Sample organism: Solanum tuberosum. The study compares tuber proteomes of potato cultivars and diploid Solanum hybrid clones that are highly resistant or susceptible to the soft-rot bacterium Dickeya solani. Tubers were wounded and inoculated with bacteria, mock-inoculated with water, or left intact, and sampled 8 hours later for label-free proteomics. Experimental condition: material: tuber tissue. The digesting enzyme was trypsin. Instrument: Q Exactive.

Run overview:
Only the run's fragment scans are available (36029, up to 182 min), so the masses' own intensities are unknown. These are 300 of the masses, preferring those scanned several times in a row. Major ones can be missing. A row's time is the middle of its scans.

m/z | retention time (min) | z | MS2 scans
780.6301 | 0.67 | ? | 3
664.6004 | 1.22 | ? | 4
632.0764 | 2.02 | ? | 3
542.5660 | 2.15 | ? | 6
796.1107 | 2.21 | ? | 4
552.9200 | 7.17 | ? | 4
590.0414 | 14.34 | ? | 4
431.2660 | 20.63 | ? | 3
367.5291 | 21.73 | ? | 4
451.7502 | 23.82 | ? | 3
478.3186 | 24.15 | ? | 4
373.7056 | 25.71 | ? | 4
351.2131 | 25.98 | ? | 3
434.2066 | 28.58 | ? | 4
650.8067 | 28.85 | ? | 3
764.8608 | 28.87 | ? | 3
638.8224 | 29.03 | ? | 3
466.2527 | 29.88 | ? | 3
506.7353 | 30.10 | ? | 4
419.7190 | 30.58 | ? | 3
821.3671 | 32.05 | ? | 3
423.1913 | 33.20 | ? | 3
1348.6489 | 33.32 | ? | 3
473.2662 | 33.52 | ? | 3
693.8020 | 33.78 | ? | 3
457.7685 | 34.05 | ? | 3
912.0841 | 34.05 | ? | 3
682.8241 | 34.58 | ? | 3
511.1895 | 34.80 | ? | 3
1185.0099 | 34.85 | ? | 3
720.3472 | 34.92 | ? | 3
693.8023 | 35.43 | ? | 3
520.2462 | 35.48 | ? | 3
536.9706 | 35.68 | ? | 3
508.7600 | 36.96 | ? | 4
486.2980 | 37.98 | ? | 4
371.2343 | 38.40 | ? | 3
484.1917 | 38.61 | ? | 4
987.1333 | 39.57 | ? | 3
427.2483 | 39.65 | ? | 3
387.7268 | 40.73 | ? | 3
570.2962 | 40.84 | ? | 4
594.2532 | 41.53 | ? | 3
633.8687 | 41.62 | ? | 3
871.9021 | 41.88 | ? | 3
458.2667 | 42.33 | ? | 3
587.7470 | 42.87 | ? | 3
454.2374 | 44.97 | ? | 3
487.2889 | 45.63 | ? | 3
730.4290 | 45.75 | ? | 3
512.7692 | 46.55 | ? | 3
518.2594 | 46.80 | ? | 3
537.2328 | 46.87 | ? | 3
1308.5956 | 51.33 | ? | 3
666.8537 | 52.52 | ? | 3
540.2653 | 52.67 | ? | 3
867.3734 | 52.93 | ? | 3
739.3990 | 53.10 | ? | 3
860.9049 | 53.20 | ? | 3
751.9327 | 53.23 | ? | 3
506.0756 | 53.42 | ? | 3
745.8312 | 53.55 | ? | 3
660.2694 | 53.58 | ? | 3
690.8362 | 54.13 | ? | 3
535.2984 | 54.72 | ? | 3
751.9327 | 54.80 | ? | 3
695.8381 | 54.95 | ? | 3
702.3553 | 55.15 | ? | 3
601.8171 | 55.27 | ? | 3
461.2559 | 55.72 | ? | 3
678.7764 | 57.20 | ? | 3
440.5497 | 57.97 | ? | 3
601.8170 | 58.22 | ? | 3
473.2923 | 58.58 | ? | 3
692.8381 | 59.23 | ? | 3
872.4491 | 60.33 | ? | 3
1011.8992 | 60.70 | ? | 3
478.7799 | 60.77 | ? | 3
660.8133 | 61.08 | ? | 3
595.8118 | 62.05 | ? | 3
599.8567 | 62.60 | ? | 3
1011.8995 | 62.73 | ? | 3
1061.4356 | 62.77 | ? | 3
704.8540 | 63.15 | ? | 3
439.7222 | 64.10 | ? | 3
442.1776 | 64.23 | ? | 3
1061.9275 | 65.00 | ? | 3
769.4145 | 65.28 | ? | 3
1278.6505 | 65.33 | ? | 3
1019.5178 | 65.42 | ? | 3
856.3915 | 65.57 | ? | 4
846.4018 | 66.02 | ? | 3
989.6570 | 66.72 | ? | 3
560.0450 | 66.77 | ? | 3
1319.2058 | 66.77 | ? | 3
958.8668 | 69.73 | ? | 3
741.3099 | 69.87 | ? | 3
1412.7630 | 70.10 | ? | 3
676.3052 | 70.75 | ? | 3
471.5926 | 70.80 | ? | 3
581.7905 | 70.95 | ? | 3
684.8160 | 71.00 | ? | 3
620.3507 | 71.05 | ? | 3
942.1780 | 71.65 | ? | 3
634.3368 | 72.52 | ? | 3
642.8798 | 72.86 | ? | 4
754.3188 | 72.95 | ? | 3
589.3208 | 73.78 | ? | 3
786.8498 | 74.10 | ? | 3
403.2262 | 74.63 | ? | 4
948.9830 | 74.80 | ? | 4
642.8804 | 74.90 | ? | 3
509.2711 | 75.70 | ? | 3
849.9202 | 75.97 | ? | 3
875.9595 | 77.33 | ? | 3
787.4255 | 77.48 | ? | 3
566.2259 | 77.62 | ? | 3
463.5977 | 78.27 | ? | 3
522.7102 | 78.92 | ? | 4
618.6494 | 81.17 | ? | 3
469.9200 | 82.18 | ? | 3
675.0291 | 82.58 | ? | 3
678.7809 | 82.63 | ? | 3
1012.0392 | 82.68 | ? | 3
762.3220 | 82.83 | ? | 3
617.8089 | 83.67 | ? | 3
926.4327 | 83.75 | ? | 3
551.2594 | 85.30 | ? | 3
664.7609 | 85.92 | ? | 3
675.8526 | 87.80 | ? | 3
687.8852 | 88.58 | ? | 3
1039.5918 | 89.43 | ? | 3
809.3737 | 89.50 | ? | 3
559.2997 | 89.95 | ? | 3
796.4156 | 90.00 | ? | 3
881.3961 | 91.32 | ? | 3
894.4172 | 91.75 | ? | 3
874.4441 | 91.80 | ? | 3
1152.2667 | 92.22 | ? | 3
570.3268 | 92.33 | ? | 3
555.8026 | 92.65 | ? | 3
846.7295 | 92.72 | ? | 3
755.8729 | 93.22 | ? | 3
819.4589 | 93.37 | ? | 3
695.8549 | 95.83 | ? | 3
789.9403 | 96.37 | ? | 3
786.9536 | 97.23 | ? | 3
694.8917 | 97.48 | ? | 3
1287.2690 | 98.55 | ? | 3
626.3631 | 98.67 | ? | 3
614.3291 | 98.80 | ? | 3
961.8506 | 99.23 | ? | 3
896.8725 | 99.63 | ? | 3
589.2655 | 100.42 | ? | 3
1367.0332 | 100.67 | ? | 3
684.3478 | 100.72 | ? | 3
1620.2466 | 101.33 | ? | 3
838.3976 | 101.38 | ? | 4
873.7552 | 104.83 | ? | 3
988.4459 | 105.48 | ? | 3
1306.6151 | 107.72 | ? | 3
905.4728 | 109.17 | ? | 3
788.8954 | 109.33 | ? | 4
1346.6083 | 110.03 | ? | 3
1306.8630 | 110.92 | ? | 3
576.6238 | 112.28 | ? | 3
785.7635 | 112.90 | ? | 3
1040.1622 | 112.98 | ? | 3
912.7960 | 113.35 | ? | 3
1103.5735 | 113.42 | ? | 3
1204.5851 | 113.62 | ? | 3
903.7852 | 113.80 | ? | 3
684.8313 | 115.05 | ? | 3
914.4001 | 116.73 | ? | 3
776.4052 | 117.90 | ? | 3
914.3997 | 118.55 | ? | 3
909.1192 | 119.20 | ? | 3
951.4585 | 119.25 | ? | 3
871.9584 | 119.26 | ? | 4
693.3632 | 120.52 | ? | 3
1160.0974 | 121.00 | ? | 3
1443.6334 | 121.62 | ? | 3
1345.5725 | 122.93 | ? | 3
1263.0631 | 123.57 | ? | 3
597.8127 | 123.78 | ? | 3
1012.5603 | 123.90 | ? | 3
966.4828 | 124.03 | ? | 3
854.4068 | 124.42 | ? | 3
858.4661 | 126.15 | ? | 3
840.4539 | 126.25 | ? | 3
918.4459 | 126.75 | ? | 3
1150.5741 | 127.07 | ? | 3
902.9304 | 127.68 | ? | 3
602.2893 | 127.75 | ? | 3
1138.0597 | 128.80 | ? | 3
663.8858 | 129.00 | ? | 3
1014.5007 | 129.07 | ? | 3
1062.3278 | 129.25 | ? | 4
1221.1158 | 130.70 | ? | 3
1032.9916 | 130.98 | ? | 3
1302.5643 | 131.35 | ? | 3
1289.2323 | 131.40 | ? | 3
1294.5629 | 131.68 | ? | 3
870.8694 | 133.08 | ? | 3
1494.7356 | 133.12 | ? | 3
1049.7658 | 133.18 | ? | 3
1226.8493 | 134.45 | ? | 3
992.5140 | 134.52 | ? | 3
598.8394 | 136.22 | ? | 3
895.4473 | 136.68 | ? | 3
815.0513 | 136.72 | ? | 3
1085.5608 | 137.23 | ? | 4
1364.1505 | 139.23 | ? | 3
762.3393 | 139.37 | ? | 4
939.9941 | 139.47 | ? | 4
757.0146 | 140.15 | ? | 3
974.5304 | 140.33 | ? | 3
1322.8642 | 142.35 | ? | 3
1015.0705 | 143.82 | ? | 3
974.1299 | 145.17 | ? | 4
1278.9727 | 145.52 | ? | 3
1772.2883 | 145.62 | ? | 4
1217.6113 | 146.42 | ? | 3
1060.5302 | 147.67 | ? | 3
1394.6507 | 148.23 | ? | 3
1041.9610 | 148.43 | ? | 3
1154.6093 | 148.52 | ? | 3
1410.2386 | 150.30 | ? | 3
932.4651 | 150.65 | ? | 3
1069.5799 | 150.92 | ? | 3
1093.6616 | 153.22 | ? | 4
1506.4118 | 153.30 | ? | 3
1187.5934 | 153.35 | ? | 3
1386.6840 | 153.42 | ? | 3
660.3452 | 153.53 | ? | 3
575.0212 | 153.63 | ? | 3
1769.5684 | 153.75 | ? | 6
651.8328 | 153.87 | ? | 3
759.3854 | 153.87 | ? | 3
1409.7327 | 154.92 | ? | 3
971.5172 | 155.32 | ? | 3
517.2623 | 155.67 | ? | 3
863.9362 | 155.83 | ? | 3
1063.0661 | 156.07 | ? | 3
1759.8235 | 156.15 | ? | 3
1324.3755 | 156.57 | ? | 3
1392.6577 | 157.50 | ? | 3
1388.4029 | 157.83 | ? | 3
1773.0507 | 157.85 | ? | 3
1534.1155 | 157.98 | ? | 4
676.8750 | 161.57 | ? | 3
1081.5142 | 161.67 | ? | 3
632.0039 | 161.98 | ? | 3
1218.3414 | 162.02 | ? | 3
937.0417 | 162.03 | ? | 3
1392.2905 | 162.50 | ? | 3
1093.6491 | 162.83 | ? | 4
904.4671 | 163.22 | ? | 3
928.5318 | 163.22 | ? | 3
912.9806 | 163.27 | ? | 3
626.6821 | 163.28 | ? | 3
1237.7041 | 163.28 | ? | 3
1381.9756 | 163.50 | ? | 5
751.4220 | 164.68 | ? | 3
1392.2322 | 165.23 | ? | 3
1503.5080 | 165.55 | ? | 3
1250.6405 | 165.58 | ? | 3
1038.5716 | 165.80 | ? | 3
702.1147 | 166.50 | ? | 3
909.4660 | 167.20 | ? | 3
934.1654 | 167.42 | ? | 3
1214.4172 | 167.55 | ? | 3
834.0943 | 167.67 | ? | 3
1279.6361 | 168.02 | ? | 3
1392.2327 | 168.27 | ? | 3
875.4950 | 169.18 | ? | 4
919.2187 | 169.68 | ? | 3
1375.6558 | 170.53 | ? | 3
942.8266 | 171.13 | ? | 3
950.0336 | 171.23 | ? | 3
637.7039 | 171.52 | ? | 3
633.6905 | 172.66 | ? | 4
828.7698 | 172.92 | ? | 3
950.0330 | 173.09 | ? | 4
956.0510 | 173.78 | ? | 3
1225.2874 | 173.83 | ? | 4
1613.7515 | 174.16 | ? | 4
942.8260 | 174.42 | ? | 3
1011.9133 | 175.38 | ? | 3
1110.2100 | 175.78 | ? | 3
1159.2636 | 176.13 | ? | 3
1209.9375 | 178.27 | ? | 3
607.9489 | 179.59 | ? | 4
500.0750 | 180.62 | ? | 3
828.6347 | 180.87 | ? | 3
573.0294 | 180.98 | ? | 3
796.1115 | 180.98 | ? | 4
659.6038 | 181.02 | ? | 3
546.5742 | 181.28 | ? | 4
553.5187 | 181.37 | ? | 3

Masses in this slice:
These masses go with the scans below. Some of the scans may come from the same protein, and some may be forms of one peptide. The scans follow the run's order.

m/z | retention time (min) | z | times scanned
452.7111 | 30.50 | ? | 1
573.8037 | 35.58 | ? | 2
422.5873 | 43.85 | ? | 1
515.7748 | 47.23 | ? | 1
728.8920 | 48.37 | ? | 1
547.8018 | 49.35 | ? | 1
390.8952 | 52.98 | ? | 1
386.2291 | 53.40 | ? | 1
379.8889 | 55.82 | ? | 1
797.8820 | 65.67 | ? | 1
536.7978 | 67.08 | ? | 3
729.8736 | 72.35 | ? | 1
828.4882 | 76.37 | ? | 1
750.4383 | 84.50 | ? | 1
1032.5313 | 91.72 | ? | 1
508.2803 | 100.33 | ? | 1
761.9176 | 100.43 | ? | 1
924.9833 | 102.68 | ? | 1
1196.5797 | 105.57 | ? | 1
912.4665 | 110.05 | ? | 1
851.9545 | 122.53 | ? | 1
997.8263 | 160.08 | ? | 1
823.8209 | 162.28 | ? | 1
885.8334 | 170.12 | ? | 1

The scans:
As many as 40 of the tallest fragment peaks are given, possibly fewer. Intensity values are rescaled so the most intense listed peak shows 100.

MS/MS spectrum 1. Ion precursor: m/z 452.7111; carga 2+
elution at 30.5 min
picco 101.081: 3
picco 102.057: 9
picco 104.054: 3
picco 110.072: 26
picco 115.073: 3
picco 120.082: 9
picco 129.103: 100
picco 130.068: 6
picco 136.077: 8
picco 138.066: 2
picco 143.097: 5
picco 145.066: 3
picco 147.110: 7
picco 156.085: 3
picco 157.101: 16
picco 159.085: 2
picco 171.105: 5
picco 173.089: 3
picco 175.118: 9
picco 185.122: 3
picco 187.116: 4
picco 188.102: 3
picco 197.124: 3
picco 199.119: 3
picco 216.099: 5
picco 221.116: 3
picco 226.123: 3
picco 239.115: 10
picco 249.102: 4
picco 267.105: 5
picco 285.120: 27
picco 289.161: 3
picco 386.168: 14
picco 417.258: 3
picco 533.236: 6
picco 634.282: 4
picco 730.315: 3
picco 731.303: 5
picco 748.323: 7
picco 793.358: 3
Match: unknown

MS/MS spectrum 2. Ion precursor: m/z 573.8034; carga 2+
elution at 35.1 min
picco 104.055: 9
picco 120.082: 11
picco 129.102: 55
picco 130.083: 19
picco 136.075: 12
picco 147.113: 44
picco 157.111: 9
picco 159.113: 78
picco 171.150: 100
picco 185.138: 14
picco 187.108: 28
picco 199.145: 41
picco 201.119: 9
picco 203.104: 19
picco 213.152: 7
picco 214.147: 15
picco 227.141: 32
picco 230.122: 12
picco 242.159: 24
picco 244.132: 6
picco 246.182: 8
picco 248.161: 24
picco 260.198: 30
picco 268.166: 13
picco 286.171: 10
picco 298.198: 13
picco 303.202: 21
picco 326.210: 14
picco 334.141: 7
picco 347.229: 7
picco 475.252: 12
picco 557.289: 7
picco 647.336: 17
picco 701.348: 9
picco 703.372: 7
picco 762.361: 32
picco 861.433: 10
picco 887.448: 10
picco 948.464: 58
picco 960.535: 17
Match: VVSVDATGDGVK
Est. probability: 0.99
Alternative assignments: none found
Source protein: Dihydrolipoyl dehydrogenase (KY290_009690, A0ABQ7VVP4)
Assigned peaks:
y1-H2O+	129.102
y1+	147.113
VS-CO internal	159.113
a2+	171.150
VS internal	187.108
b2+	199.145
y2+	246.182
b3-H2O+	268.166
y3+	303.202
y5+	475.252
y7+	647.336
y8+	762.361
y9+	861.433
y10+	948.464

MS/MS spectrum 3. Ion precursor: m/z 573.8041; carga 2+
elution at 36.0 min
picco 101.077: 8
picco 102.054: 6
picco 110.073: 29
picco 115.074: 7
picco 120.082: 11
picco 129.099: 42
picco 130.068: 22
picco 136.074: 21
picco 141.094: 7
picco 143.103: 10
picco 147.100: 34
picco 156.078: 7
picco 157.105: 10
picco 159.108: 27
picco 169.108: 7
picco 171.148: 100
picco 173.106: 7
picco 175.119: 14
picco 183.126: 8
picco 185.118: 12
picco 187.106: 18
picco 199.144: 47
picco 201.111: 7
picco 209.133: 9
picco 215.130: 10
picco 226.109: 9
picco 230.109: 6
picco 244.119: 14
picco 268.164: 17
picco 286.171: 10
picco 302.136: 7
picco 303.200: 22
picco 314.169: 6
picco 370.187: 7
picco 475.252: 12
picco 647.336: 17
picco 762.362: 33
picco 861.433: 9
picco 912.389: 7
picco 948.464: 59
The same precursor as scan 2. Recurring here: scan 2's b2+, y3+, y5+, y7+, y8+, y9+ and y10+.
Match: VVSVDATGDGVK
Est. probability: 0.99
Alternative assignments: none found
Source protein: Dihydrolipoyl dehydrogenase (KY290_009690, A0ABQ7VVP4)
Assigned peaks:
a2+	171.148
VS internal	187.106
b2+	199.144
b3-H2O+	268.164
b3+	286.171
SVD internal	302.136
y3+	303.200
y5+	475.252
y7+	647.336
y8+	762.362
y9+	861.433
y10+	948.464

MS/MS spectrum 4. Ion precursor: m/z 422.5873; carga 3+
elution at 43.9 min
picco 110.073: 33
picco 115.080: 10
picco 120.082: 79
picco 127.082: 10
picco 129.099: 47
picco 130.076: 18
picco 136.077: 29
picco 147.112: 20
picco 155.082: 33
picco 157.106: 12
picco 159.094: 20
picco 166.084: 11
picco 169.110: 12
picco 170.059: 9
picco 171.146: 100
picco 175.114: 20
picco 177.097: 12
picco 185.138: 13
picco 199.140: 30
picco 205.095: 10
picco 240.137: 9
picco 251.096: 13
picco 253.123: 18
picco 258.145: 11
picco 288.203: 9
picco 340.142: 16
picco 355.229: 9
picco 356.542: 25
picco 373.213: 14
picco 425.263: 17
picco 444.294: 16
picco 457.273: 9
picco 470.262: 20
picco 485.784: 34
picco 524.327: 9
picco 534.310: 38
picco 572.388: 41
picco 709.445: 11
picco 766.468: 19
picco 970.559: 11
Match: VVPGFGHGVLRK
Est. probability: 0.99
Alternative assignments: none found
Source protein: Citrate synthase (KY290_002015, A0ABQ7WR07)
Assigned peaks:
H immonium	110.073
F immonium	120.082
y1+	147.112
PG internal	155.082
a2+	171.146
y6++	355.229
y10+++	356.542
y8++	457.273
y9++	485.784
y10++	534.310
y5+	572.388
y6+	709.445
y7+	766.468
y9+	970.559

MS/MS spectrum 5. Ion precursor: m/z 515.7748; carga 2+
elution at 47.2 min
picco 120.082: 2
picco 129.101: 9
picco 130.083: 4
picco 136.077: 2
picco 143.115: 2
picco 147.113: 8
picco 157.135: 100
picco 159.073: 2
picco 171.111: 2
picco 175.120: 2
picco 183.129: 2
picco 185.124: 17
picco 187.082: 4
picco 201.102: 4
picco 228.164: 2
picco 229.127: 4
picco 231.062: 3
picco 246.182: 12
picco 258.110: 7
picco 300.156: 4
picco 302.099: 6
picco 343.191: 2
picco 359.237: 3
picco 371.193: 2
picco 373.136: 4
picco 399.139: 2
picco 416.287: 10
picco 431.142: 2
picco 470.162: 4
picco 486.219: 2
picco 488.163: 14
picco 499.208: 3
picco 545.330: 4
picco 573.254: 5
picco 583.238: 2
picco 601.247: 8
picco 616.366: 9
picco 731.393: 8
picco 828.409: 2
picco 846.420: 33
Match: AIDDAEGIVK
Est. probability: 0.99
Alternative assignments: none found
Source protein: Dihydrolipoyl dehydrogenase (KY290_009690, A0ABQ7VVP4)
Assigned peaks:
y1-H2O+	129.101
y1+	147.113
a2+	157.135
GI internal	171.111
DD internal	231.062
y2+	246.182
AEG internal	258.110
b3+	300.156
DDA internal	302.099
AEGI internal	371.193
DAEG internal	373.136
y4+	416.287
DDAE internal	431.142
b5+	486.219
y5+	545.330
y6+	616.366
y7+	731.393
y8-H2O+	828.409
y8+	846.420

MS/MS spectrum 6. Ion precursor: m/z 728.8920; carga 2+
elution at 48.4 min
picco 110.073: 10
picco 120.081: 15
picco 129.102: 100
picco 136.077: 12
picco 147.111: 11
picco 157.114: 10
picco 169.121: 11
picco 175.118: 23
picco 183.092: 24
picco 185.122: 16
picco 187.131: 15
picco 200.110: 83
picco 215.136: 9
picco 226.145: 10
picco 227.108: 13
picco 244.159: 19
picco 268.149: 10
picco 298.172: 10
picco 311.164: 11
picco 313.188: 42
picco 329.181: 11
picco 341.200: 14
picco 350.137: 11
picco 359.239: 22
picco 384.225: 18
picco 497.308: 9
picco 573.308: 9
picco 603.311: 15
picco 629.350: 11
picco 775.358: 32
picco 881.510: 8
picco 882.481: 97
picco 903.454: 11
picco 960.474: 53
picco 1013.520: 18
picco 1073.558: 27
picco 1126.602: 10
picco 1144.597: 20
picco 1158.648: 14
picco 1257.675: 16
Match: AQLALGKGDEDLAR
Est. probability: 0.99
Alternative assignments: none found
Source protein: Membrane-associated 30 kDa protein, chloroplastic (LOC102595670, M1BC31)
Assigned peaks:
y1+	175.118
b3+	313.188
y3+	359.239
b4+	384.225
b5+	497.308
y5+	603.311
y12++	629.350
y7+	775.358
y8+	903.454
y9+	960.474
y10+	1073.558
y11+	1144.597
y12+	1257.675

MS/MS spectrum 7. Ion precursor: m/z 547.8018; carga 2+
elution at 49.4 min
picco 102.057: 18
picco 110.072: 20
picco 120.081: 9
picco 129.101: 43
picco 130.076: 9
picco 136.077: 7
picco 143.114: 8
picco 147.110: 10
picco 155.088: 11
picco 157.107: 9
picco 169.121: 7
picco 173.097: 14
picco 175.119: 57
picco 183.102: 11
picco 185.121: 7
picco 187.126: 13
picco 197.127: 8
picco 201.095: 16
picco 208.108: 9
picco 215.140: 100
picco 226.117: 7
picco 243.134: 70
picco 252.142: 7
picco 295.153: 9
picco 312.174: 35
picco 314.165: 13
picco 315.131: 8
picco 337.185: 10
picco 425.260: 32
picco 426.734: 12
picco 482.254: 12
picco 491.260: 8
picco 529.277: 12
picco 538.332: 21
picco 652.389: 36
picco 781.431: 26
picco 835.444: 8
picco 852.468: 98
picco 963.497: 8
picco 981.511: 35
Match: IEAENLLHR
Est. probability: 0.99
Alternative assignments: none found
Source protein: isopentenyl-diphosphate Delta-isomerase (KY290_025831, A0ABQ7UUP2)
Assigned peaks:
H immonium	110.072
y1-H2O+	157.107
y1+	175.119
a2+	215.140
b2+	243.134
y2-NH3+	295.153
y2+	312.174
AEN internal	315.131
y3+	425.260
y7++	426.734
y8-H2O++	482.254
y8++	491.260
y5+	652.389
y6+	781.431
y7-NH3+	835.444
y7+	852.468
y8-H2O+	963.497
y8+	981.511

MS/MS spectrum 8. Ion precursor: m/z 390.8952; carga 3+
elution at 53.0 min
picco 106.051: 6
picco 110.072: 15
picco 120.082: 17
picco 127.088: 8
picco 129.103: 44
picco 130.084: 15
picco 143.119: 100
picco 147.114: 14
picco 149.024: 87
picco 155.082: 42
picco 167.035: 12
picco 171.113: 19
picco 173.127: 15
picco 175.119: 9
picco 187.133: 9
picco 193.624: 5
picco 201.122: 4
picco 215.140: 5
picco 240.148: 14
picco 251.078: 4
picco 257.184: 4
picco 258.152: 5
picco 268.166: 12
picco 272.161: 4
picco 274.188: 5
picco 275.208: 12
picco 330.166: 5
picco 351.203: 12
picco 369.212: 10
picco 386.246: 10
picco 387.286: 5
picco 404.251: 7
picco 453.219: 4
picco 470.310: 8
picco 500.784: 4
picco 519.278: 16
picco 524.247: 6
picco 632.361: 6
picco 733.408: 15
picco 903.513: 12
Match: GLPGITIDEKK
Est. probability: 0.99
Alternative assignments: none found
Source protein: Dihydrolipoyl dehydrogenase (KY290_009690, A0ABQ7VVP4)
Assigned peaks:
PG-CO internal	127.088
y1-H2O+	129.103
y1-NH3+	130.084
a2+	143.119
y1+	147.114
PG internal	155.082
b2+	171.113
y3-H2O++	193.624
IT internal	215.140
b3+	268.166
GIT internal	272.161
y2+	275.208
TID internal	330.166
PGIT internal	369.212
y3-H2O+	386.246
y3+	404.251
y9++	500.784
y4+	519.278
y5+	632.361
y6+	733.408
y8+	903.513

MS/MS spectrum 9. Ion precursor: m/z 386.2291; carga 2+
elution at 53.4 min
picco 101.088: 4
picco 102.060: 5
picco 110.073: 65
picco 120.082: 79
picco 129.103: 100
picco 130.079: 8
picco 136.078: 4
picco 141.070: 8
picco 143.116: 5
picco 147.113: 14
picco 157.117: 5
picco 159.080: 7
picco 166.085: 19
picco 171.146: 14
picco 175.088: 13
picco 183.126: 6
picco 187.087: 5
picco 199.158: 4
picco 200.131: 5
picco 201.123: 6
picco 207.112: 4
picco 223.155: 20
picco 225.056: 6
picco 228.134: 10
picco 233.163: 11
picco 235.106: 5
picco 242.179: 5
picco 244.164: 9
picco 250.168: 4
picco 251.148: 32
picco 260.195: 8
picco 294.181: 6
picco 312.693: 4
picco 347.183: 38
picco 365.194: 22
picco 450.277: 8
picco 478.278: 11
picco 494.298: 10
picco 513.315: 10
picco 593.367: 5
Match: IGGHLFK
Est. probability: 0.15
Alternative assignments: IGGHIFK (0.15)
Source protein: DNA-binding protein (LOC102581821, M0ZWP4), if the peptide is right
Assigned peaks under the best match:
H immonium	110.073
F immonium	120.082
y1-H2O+	129.103
a2+	143.116
y1+	147.113
HL-CO internal	223.155
b3+	228.134
HL internal	251.148
y2+	294.181
b4-H2O+	347.183
b4+	365.194
b5+	478.278

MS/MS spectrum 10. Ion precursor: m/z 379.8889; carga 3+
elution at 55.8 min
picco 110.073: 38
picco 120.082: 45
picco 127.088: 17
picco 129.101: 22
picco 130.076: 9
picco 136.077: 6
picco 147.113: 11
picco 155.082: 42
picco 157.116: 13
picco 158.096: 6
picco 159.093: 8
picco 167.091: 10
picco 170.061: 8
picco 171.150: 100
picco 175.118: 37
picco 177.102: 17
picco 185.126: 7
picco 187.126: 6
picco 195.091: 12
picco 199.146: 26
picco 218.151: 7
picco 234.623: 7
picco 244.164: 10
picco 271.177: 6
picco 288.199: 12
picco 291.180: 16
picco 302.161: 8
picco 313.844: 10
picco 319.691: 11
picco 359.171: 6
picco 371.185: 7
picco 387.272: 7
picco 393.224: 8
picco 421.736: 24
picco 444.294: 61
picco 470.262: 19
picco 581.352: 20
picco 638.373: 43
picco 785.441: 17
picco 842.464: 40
Compared with scan 4, the neutral mass is about 128.10 Da lighter. Shifted by that mass, divided by the ion's charge: that scan's y5+ to 444.294 (y4+ here), y6+ to 581.352 (y5+ here), y6++ to 291.180 (y5++ here), y7+ to 638.373 (y6+ here), y8++ to 393.224 (y7++ here).
Match: VVPGFGHGVLR
Est. probability: 0.99
Alternative assignments: none found
Source protein: Citrate synthase (KY290_002015, A0ABQ7WR07)
Assigned peaks:
H immonium	110.073
F immonium	120.082
PG-CO internal	127.088
PG internal	155.082
a2+	171.150
y1+	175.118
b2+	199.146
y2-NH3+	271.177
y5++	291.180
y9+++	313.844
y6++	319.691
PGFG internal	359.171
y3+	387.272
y7++	393.224
y8++	421.736
y4+	444.294
y9++	470.262
y5+	581.352
y6+	638.373
y7+	785.441
y8+	842.464

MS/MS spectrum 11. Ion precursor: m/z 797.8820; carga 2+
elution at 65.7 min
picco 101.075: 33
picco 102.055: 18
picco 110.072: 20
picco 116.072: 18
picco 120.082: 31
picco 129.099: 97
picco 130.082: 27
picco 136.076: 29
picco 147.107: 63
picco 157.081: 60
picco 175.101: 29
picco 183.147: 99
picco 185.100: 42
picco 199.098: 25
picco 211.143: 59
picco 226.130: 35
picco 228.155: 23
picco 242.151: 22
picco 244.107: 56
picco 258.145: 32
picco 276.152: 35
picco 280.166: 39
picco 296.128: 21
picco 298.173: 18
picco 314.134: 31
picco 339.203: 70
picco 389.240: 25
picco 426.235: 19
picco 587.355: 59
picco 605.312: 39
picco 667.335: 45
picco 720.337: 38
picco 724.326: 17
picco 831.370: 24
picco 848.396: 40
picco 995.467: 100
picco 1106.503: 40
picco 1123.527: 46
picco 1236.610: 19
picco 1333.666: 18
Match: SSSPLQFQDSEIEK
Est. probability: 0.99
Alternative assignments: none found
Source protein: Membrane-associated 30 kDa protein, chloroplastic (LOC102595670, M1BC31)
Assigned peaks:
E immonium	102.055
F immonium	120.082
y2-H2O+	258.145
y2+	276.152
SPL-H2O internal	280.166
SPL internal	298.173
PLQ internal	339.203
y3+	389.240
SPLQ internal	426.235
y5+	605.312
y11++	667.335
y6+	720.337
y7-NH3+	831.370
y7+	848.396
y8+	995.467
y9-NH3+	1106.503
y9+	1123.527
y10+	1236.610
y11+	1333.666

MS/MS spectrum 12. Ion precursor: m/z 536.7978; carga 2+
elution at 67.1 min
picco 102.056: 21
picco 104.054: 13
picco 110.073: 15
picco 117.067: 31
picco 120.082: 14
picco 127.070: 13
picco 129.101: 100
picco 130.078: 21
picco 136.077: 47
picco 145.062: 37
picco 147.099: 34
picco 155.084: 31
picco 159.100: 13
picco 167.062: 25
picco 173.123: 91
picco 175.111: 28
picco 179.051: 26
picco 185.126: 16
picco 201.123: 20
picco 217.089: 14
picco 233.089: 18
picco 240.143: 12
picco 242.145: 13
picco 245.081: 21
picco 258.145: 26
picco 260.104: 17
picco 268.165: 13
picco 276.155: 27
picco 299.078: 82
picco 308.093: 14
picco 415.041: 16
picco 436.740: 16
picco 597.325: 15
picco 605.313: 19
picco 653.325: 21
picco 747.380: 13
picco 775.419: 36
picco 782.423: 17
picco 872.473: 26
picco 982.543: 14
Match: SLPGLTIDEK
Est. probability: 0.90
Alternative assignments: none found
Source protein: a variant or close relative of Dihydrolipoyl dehydrogenase (KY290_009690, A0ABQ7VVP4)
Assigned peaks:
E immonium	102.056
y1-H2O+	129.101
b2+	201.123
y2-H2O+	258.145
y2+	276.155
y8++	436.740
y5+	605.313
y7+	775.419
y8+	872.473

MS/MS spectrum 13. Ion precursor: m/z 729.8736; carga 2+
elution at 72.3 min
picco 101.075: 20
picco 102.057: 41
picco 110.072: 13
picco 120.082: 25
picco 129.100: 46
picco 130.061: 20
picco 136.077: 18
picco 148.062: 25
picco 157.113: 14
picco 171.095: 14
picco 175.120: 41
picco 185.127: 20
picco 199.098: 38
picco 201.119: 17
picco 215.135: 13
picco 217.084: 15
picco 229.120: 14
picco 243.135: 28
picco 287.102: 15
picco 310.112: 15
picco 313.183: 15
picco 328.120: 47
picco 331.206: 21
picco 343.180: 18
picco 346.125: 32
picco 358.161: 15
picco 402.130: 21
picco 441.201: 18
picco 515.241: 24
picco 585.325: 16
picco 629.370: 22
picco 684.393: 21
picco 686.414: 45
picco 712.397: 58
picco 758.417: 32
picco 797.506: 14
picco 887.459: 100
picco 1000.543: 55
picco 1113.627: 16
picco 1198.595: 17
Match: ESELIEENALGVR
Est. probability: 0.99
Alternative assignments: none found
Source protein: isopentenyl-diphosphate Delta-isomerase (KY290_025831, A0ABQ7UUP2)
Assigned peaks:
a1+	102.057
y1+	175.120
AL internal	185.127
b2+	217.084
EL internal	243.135
y3+	331.206
b3+	346.125
b4-H2O+	441.201
y6+	629.370
y7+	758.417
y8+	887.459
y9+	1000.543
y10+	1113.627

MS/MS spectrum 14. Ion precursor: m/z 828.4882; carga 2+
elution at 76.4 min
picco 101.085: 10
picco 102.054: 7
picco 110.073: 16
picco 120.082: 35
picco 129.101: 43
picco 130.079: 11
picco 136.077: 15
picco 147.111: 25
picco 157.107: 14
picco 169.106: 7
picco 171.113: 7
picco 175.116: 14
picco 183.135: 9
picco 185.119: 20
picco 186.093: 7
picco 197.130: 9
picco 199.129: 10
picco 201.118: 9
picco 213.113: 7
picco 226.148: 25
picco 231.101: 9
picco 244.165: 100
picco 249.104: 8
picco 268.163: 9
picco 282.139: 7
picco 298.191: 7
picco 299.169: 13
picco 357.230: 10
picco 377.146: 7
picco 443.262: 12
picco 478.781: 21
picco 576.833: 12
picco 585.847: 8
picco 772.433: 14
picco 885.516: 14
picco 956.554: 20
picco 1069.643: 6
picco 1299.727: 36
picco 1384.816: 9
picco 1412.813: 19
Match: RIVSSTGALALTEIPK
Est. probability: 0.99
Alternative assignments: none found
Source protein: a variant or close relative of Dihydrolipoyl dehydrogenase (KY290_009690, A0ABQ7VVP4)
Assigned peaks:
E immonium	102.054
y1-H2O+	129.101
y1+	147.111
y2+	244.165
b9++	443.262
b10++	478.781
b12++	585.847
b8+	772.433
b9+	885.516
b10+	956.554
b11+	1069.643
b13+	1299.727
a14+	1384.816
b14+	1412.813

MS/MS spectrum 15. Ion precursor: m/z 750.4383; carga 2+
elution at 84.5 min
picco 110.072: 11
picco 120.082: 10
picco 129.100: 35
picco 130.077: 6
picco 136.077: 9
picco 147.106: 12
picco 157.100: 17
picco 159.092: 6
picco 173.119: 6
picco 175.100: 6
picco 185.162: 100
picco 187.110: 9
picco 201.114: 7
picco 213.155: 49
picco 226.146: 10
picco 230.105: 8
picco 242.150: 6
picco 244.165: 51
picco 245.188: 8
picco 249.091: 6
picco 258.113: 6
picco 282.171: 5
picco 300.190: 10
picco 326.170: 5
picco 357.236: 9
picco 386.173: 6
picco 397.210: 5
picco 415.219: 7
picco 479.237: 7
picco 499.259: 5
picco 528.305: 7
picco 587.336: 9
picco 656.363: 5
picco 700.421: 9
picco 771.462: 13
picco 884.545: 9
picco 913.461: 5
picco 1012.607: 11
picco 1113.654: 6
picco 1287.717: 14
Match: IVSSTGALALTEIPK
Est. probability: 0.99
Alternative assignments: none found
Source protein: Dihydrolipoyl dehydrogenase (KY290_009690, A0ABQ7VVP4)
Assigned peaks:
a2+	185.162
VS internal	187.110
GAL internal	242.150
y2+	244.165
b3+	300.190
ALTE internal	415.219
y5+	587.336
y6+	700.421
y7+	771.462
y8+	884.545
y10+	1012.607
y11+	1113.654
y13+	1287.717

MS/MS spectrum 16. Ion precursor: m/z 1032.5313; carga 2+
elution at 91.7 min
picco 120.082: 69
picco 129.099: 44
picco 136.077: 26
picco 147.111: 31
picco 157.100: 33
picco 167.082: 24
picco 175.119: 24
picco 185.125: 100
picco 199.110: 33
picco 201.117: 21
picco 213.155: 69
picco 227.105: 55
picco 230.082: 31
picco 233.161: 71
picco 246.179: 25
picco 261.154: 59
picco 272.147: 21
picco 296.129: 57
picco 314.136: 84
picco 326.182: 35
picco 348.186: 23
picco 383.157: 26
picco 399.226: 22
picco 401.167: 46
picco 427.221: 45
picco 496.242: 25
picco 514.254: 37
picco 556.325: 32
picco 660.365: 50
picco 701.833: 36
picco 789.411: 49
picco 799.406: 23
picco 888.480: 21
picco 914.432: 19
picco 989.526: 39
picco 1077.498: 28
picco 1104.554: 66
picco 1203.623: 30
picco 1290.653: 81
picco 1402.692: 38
Match: FLSPSEISVDTVEGGNSVVK
Est. probability: 0.99
Alternative assignments: none found
Source protein: Dihydrolipoyl dehydrogenase (KY290_009690, A0ABQ7VVP4)
Assigned peaks:
F immonium	120.082
y1+	147.111
y2+	246.179
PSE internal	314.136
SPSE internal	401.167
PSEI internal	427.221
PSEIS internal	514.254
y7+	660.365
y8+	789.411
y9+	888.480
y10+	989.526
y11+	1104.554
y12+	1203.623
y13+	1290.653

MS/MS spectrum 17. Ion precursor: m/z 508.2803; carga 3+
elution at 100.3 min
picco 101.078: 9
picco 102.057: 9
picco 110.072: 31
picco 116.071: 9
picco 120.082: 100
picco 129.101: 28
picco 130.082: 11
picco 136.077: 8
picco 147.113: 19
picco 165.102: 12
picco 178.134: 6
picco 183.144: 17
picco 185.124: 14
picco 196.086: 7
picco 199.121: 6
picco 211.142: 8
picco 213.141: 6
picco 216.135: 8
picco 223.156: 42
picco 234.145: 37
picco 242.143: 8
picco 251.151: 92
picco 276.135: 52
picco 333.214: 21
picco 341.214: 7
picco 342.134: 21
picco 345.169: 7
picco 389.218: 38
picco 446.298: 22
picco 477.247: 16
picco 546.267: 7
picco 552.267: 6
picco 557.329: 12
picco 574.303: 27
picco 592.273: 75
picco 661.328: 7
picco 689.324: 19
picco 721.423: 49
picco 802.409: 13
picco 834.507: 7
Match: HLPEDPLFQLVSK
Est. probability: 0.99
Alternative assignments: none found
Source protein: Citrate synthase (KY290_002015, A0ABQ7WR07)
Assigned peaks:
E immonium	102.057
H immonium	110.072
F immonium	120.082
y1-H2O+	129.101
y1+	147.113
LP internal	211.142
y2-H2O+	216.135
a2+	223.156
y2+	234.145
b2+	251.151
FQ internal	276.135
y3+	333.214
b6++	345.169
LFQ internal	389.218
y4+	446.298
b4+	477.247
PEDPL internal	552.267
y5-NH3+	557.329
b5+	592.273
a6+	661.328
b6+	689.324
y6+	721.423
b7+	802.409
y7+	834.507

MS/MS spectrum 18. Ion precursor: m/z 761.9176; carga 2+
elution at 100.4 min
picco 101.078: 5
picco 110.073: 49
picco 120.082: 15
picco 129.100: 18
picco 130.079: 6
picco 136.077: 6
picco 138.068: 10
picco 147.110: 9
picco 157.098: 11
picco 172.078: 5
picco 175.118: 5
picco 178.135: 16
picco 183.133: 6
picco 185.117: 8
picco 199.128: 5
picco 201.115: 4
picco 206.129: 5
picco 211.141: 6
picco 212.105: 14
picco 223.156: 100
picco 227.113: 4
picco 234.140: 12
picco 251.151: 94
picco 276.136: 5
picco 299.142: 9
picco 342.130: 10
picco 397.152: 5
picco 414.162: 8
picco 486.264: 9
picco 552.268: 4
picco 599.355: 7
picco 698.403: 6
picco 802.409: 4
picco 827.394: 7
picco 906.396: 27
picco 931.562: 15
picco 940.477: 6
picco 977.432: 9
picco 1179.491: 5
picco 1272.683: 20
Match: HLPEDPLFQLVSK
Est. probability: 0.90
Alternative assignments: none found
Source protein: Citrate synthase (KY290_002015, A0ABQ7WR07)
Assigned peaks:
H immonium	110.073
F immonium	120.082
a2+	223.156
b2+	251.151
FQ internal	276.136
PED internal	342.130
PEDPL internal	552.268
PLFQL internal	599.355
b7+	802.409
y8+	931.562
y11+	1272.683

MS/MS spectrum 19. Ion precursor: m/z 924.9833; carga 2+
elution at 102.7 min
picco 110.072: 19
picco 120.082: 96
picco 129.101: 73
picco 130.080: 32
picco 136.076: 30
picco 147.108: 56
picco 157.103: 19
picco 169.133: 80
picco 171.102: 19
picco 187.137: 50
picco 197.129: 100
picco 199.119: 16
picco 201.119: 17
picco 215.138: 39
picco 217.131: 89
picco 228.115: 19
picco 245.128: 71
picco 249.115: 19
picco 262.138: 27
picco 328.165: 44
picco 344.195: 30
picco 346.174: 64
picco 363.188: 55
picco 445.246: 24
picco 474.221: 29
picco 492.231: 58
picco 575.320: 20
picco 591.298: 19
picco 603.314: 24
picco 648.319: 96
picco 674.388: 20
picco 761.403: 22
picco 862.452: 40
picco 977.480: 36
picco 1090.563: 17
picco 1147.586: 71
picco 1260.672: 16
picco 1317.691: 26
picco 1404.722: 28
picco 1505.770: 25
Match: VPFTSGLGLDTIGVETDK
Est. probability: 0.99
Alternative assignments: none found
Source protein: Dihydrolipoyl dehydrogenase (KY290_009690, A0ABQ7VVP4)
Assigned peaks:
F immonium	120.082
y1-H2O+	129.101
a2+	169.133
b2+	197.129
TI internal	215.138
PF internal	245.128
y2+	262.138
PFT-H2O internal	328.165
b3+	344.195
PFT internal	346.174
y3+	363.188
b4+	445.246
y4-H2O+	474.221
y4+	492.231
y5+	591.298
PFTSGL internal	603.314
y6+	648.319
y7+	761.403
y8+	862.452
y9+	977.480
y10+	1090.563
y11+	1147.586
y12+	1260.672
y13+	1317.691
y14+	1404.722
y15+	1505.770

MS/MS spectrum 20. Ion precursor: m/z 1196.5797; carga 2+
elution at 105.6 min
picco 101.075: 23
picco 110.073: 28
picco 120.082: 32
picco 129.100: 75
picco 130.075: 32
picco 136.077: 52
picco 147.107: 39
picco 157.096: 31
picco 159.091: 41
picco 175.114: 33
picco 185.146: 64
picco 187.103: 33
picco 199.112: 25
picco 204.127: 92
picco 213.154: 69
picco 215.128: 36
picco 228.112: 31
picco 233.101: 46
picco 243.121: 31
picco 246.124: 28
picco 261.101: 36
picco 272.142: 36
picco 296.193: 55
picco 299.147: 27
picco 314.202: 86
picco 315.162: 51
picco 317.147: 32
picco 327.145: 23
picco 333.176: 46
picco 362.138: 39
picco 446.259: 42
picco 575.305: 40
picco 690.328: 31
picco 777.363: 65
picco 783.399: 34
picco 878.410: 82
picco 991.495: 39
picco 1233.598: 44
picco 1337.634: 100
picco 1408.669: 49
Match: VLTMESQADALNQLTSDELEGK
Est. probability: 0.90
Alternative assignments: none found
Source protein: Membrane-associated 30 kDa protein, chloroplastic (LOC102595670, M1BC31)
Assigned peaks:
b3-H2O+	296.193
b3+	314.202
y3-H2O+	315.162
y3+	333.176
TME internal	362.138
y4+	446.259
y5+	575.305
y6+	690.328
y7+	777.363
y8+	878.410
y9+	991.495
y11+	1233.598

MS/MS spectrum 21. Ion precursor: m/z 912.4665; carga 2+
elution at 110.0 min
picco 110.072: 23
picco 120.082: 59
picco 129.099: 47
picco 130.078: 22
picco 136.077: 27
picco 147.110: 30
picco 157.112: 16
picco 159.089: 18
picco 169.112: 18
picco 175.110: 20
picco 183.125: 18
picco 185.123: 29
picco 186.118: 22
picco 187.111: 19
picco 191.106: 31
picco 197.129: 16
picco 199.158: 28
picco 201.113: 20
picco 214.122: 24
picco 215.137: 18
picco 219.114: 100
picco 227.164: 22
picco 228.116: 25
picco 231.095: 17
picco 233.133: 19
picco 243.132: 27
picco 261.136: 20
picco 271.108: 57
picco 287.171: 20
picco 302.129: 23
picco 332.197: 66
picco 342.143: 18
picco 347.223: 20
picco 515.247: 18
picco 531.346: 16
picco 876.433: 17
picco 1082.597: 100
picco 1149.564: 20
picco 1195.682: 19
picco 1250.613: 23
Match: FALLETSSVDDDLASLK
Est. probability: 0.90
Alternative assignments: none found
Source protein: Membrane-associated 30 kDa protein, chloroplastic (LOC102595670, M1BC31)
Assigned peaks:
F immonium	120.082
b2+	219.114
b3+	332.197
y5+	531.346
y8+	876.433
y11+	1149.564
y12+	1250.613

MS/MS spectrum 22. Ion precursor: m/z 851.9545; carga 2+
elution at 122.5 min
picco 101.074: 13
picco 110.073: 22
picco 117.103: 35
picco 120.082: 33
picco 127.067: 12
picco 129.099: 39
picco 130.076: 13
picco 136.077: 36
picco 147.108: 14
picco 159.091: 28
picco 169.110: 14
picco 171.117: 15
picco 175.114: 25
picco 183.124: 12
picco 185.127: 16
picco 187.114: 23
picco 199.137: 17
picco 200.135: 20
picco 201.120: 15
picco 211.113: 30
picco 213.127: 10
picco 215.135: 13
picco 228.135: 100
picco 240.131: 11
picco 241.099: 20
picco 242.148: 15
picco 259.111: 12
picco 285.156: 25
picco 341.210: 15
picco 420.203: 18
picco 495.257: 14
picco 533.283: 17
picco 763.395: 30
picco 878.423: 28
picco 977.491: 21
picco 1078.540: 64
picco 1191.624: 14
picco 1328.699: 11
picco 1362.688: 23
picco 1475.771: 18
Match: VQLGNITVDMVLGGMR
Est. probability: 0.99
Alternative assignments: none found
Source protein: Citrate synthase (KY290_002015, A0ABQ7WR07)
Assigned peaks:
b2+	228.135
LGN internal	285.156
y4+	420.203
b5-NH3+	495.257
y5+	533.283
y7+	763.395
y8+	878.423
y9+	977.491
y10+	1078.540
y11+	1191.624
y13+	1362.688
y14+	1475.771

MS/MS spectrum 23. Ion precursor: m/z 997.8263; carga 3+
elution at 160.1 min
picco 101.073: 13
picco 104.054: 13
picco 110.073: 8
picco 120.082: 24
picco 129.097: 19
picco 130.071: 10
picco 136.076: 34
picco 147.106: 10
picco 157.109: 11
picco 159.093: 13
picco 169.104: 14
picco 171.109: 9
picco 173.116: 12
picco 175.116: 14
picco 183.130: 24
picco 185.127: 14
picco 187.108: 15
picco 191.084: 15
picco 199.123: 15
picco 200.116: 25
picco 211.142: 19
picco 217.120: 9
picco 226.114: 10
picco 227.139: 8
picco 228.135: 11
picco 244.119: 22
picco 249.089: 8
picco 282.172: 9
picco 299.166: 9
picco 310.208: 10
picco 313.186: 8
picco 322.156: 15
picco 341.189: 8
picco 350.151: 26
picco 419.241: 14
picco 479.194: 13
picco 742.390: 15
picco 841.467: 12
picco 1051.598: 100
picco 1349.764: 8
Match: YWEPTYEDSMNLIAQVPLVAAYVYR
Est. probability: 0.90
Alternative assignments: none found
Source protein: Citrate synthase (KY290_002015, A0ABQ7WR07)
Assigned peaks:
Q immonium	101.073
M immonium	104.054
Y immonium	136.076
y1-H2O+	157.109
W immonium	159.093
IA internal	185.127
NL internal	228.135
IAQ internal	313.186
a2+	322.156
b2+	350.151
y3-H2O+	419.241
b3+	479.194
y6+	742.390
y7+	841.467
y9+	1051.598
y12+	1349.764

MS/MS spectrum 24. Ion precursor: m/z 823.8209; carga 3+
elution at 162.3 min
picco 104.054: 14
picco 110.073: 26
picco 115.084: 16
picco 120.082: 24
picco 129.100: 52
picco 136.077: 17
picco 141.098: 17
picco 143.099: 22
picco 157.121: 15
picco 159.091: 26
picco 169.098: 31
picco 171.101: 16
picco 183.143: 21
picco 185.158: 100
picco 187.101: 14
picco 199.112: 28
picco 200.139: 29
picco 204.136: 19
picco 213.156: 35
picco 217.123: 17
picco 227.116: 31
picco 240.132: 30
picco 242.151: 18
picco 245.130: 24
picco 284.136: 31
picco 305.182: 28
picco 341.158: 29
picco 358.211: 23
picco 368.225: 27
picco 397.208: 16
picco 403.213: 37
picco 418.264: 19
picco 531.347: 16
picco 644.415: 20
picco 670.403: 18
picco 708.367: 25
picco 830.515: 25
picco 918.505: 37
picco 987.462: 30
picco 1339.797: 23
Match: VLPAAKPGGEPLPEGLLWLLLTGK
Est. probability: 0.90
Alternative assignments: none found
Source protein: Citrate synthase (KY290_002015, A0ABQ7WR07)
Assigned peaks:
y1-H2O+	129.100
W immonium	159.091
y2+	204.136
b2+	213.156
PAA internal	240.132
y3+	305.182
GEPL internal	397.208
y4+	418.264
y5+	531.347
y12++	670.403
y7+	830.515
y12+	1339.797

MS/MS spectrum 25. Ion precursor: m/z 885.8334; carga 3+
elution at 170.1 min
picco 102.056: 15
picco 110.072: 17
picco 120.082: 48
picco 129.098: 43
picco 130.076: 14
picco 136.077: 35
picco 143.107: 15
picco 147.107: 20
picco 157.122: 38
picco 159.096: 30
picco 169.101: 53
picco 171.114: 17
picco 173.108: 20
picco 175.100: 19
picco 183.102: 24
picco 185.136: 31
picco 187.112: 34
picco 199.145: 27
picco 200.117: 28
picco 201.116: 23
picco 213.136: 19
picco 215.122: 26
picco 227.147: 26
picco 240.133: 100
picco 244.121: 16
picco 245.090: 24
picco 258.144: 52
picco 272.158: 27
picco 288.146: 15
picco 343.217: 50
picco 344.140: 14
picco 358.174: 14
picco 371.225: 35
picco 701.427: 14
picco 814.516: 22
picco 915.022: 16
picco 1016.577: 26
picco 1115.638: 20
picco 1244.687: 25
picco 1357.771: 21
Match: VSAIVDEISGLTLLEVSDLGEVLRK
Est. probability: 0.90
Alternative assignments: none found
Source protein: Large ribosomal subunit protein bL12c (LOC102588825, M0ZM47)
Assigned peaks:
E immonium	102.056
b3-H2O+	240.133
b3+	258.144
b4+	371.225
y6+	701.427
y7+	814.516
y17++	915.022
y9+	1016.577
y10+	1115.638
y11+	1244.687
y12+	1357.771

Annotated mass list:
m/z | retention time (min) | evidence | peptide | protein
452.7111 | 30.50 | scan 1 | unassigned | -
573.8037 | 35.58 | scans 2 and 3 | VVSVDATGDGVK | Dihydrolipoyl dehydrogenase (A0ABQ7VVP4)
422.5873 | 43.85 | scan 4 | VVPGFGHGVLRK | Citrate synthase (A0ABQ7WR07)
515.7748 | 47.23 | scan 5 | AIDDAEGIVK | Dihydrolipoyl dehydrogenase (A0ABQ7VVP4)
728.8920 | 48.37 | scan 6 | AQLALGKGDEDLAR | Membrane-associated 30 kDa protein, chloroplastic (M1BC31)
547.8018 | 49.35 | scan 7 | IEAENLLHR | isopentenyl-diphosphate Delta-isomerase (A0ABQ7UUP2)
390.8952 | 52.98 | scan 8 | GLPGITIDEKK | Dihydrolipoyl dehydrogenase (A0ABQ7VVP4)
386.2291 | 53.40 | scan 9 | IGGHLFK (only a guess) | DNA-binding protein (M0ZWP4), if the peptide is right
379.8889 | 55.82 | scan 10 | VVPGFGHGVLR | Citrate synthase (A0ABQ7WR07)
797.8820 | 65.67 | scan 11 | SSSPLQFQDSEIEK | Membrane-associated 30 kDa protein, chloroplastic (M1BC31)
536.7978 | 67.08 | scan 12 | SLPGLTIDEK | a variant or close relative of Dihydrolipoyl dehydrogenase (A0ABQ7VVP4)
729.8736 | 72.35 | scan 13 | ESELIEENALGVR | isopentenyl-diphosphate Delta-isomerase (A0ABQ7UUP2)
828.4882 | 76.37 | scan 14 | RIVSSTGALALTEIPK | a variant or close relative of Dihydrolipoyl dehydrogenase (A0ABQ7VVP4)
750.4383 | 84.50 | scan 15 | IVSSTGALALTEIPK | Dihydrolipoyl dehydrogenase (A0ABQ7VVP4)
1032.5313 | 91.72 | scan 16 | FLSPSEISVDTVEGGNSVVK | Dihydrolipoyl dehydrogenase (A0ABQ7VVP4)
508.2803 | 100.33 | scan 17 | HLPEDPLFQLVSK | Citrate synthase (A0ABQ7WR07)
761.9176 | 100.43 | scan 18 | HLPEDPLFQLVSK | Citrate synthase (A0ABQ7WR07)
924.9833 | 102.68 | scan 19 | VPFTSGLGLDTIGVETDK | Dihydrolipoyl dehydrogenase (A0ABQ7VVP4)
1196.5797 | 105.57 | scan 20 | VLTMESQADALNQLTSDELEGK | Membrane-associated 30 kDa protein, chloroplastic (M1BC31)
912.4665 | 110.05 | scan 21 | FALLETSSVDDDLASLK | Membrane-associated 30 kDa protein, chloroplastic (M1BC31)
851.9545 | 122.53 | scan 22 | VQLGNITVDMVLGGMR | Citrate synthase (A0ABQ7WR07)
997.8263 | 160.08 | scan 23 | YWEPTYEDSMNLIAQVPLVAAYVYR | Citrate synthase (A0ABQ7WR07)
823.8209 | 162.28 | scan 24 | VLPAAKPGGEPLPEGLLWLLLTGK | Citrate synthase (A0ABQ7WR07)
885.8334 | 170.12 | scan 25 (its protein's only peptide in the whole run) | VSAIVDEISGLTLLEVSDLGEVLRK | Large ribosomal subunit protein bL12c (M0ZM47) (rests on one peptide)

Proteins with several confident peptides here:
- Scans 2, 3, 5, 8, 12, 14, 15, 16 and 19: 8 peptides of Dihydrolipoyl dehydrogenase (KY290_009690, A0ABQ7VVP4) or of its close relatives.
- Scans 4, 10, 17, 18, 22, 23 and 24: 6 peptides of Citrate synthase (KY290_002015, A0ABQ7WR07). These scans cover residues 65-80, 111-134, 201-225, 347-358 and 373-385 of its 470 residues.
- Scans 6, 11, 20 and 21: 4 peptides of Membrane-associated 30 kDa protein, chloroplastic (LOC102595670, M1BC31). These scans cover residues 145-158, 245-283 and 305-318 of its 330 residues.
- Scans 7 and 13: 2 peptides of isopentenyl-diphosphate Delta-isomerase (KY290_025831, A0ABQ7UUP2). These scans cover residues 47-55 and 96-108 of its 235 residues.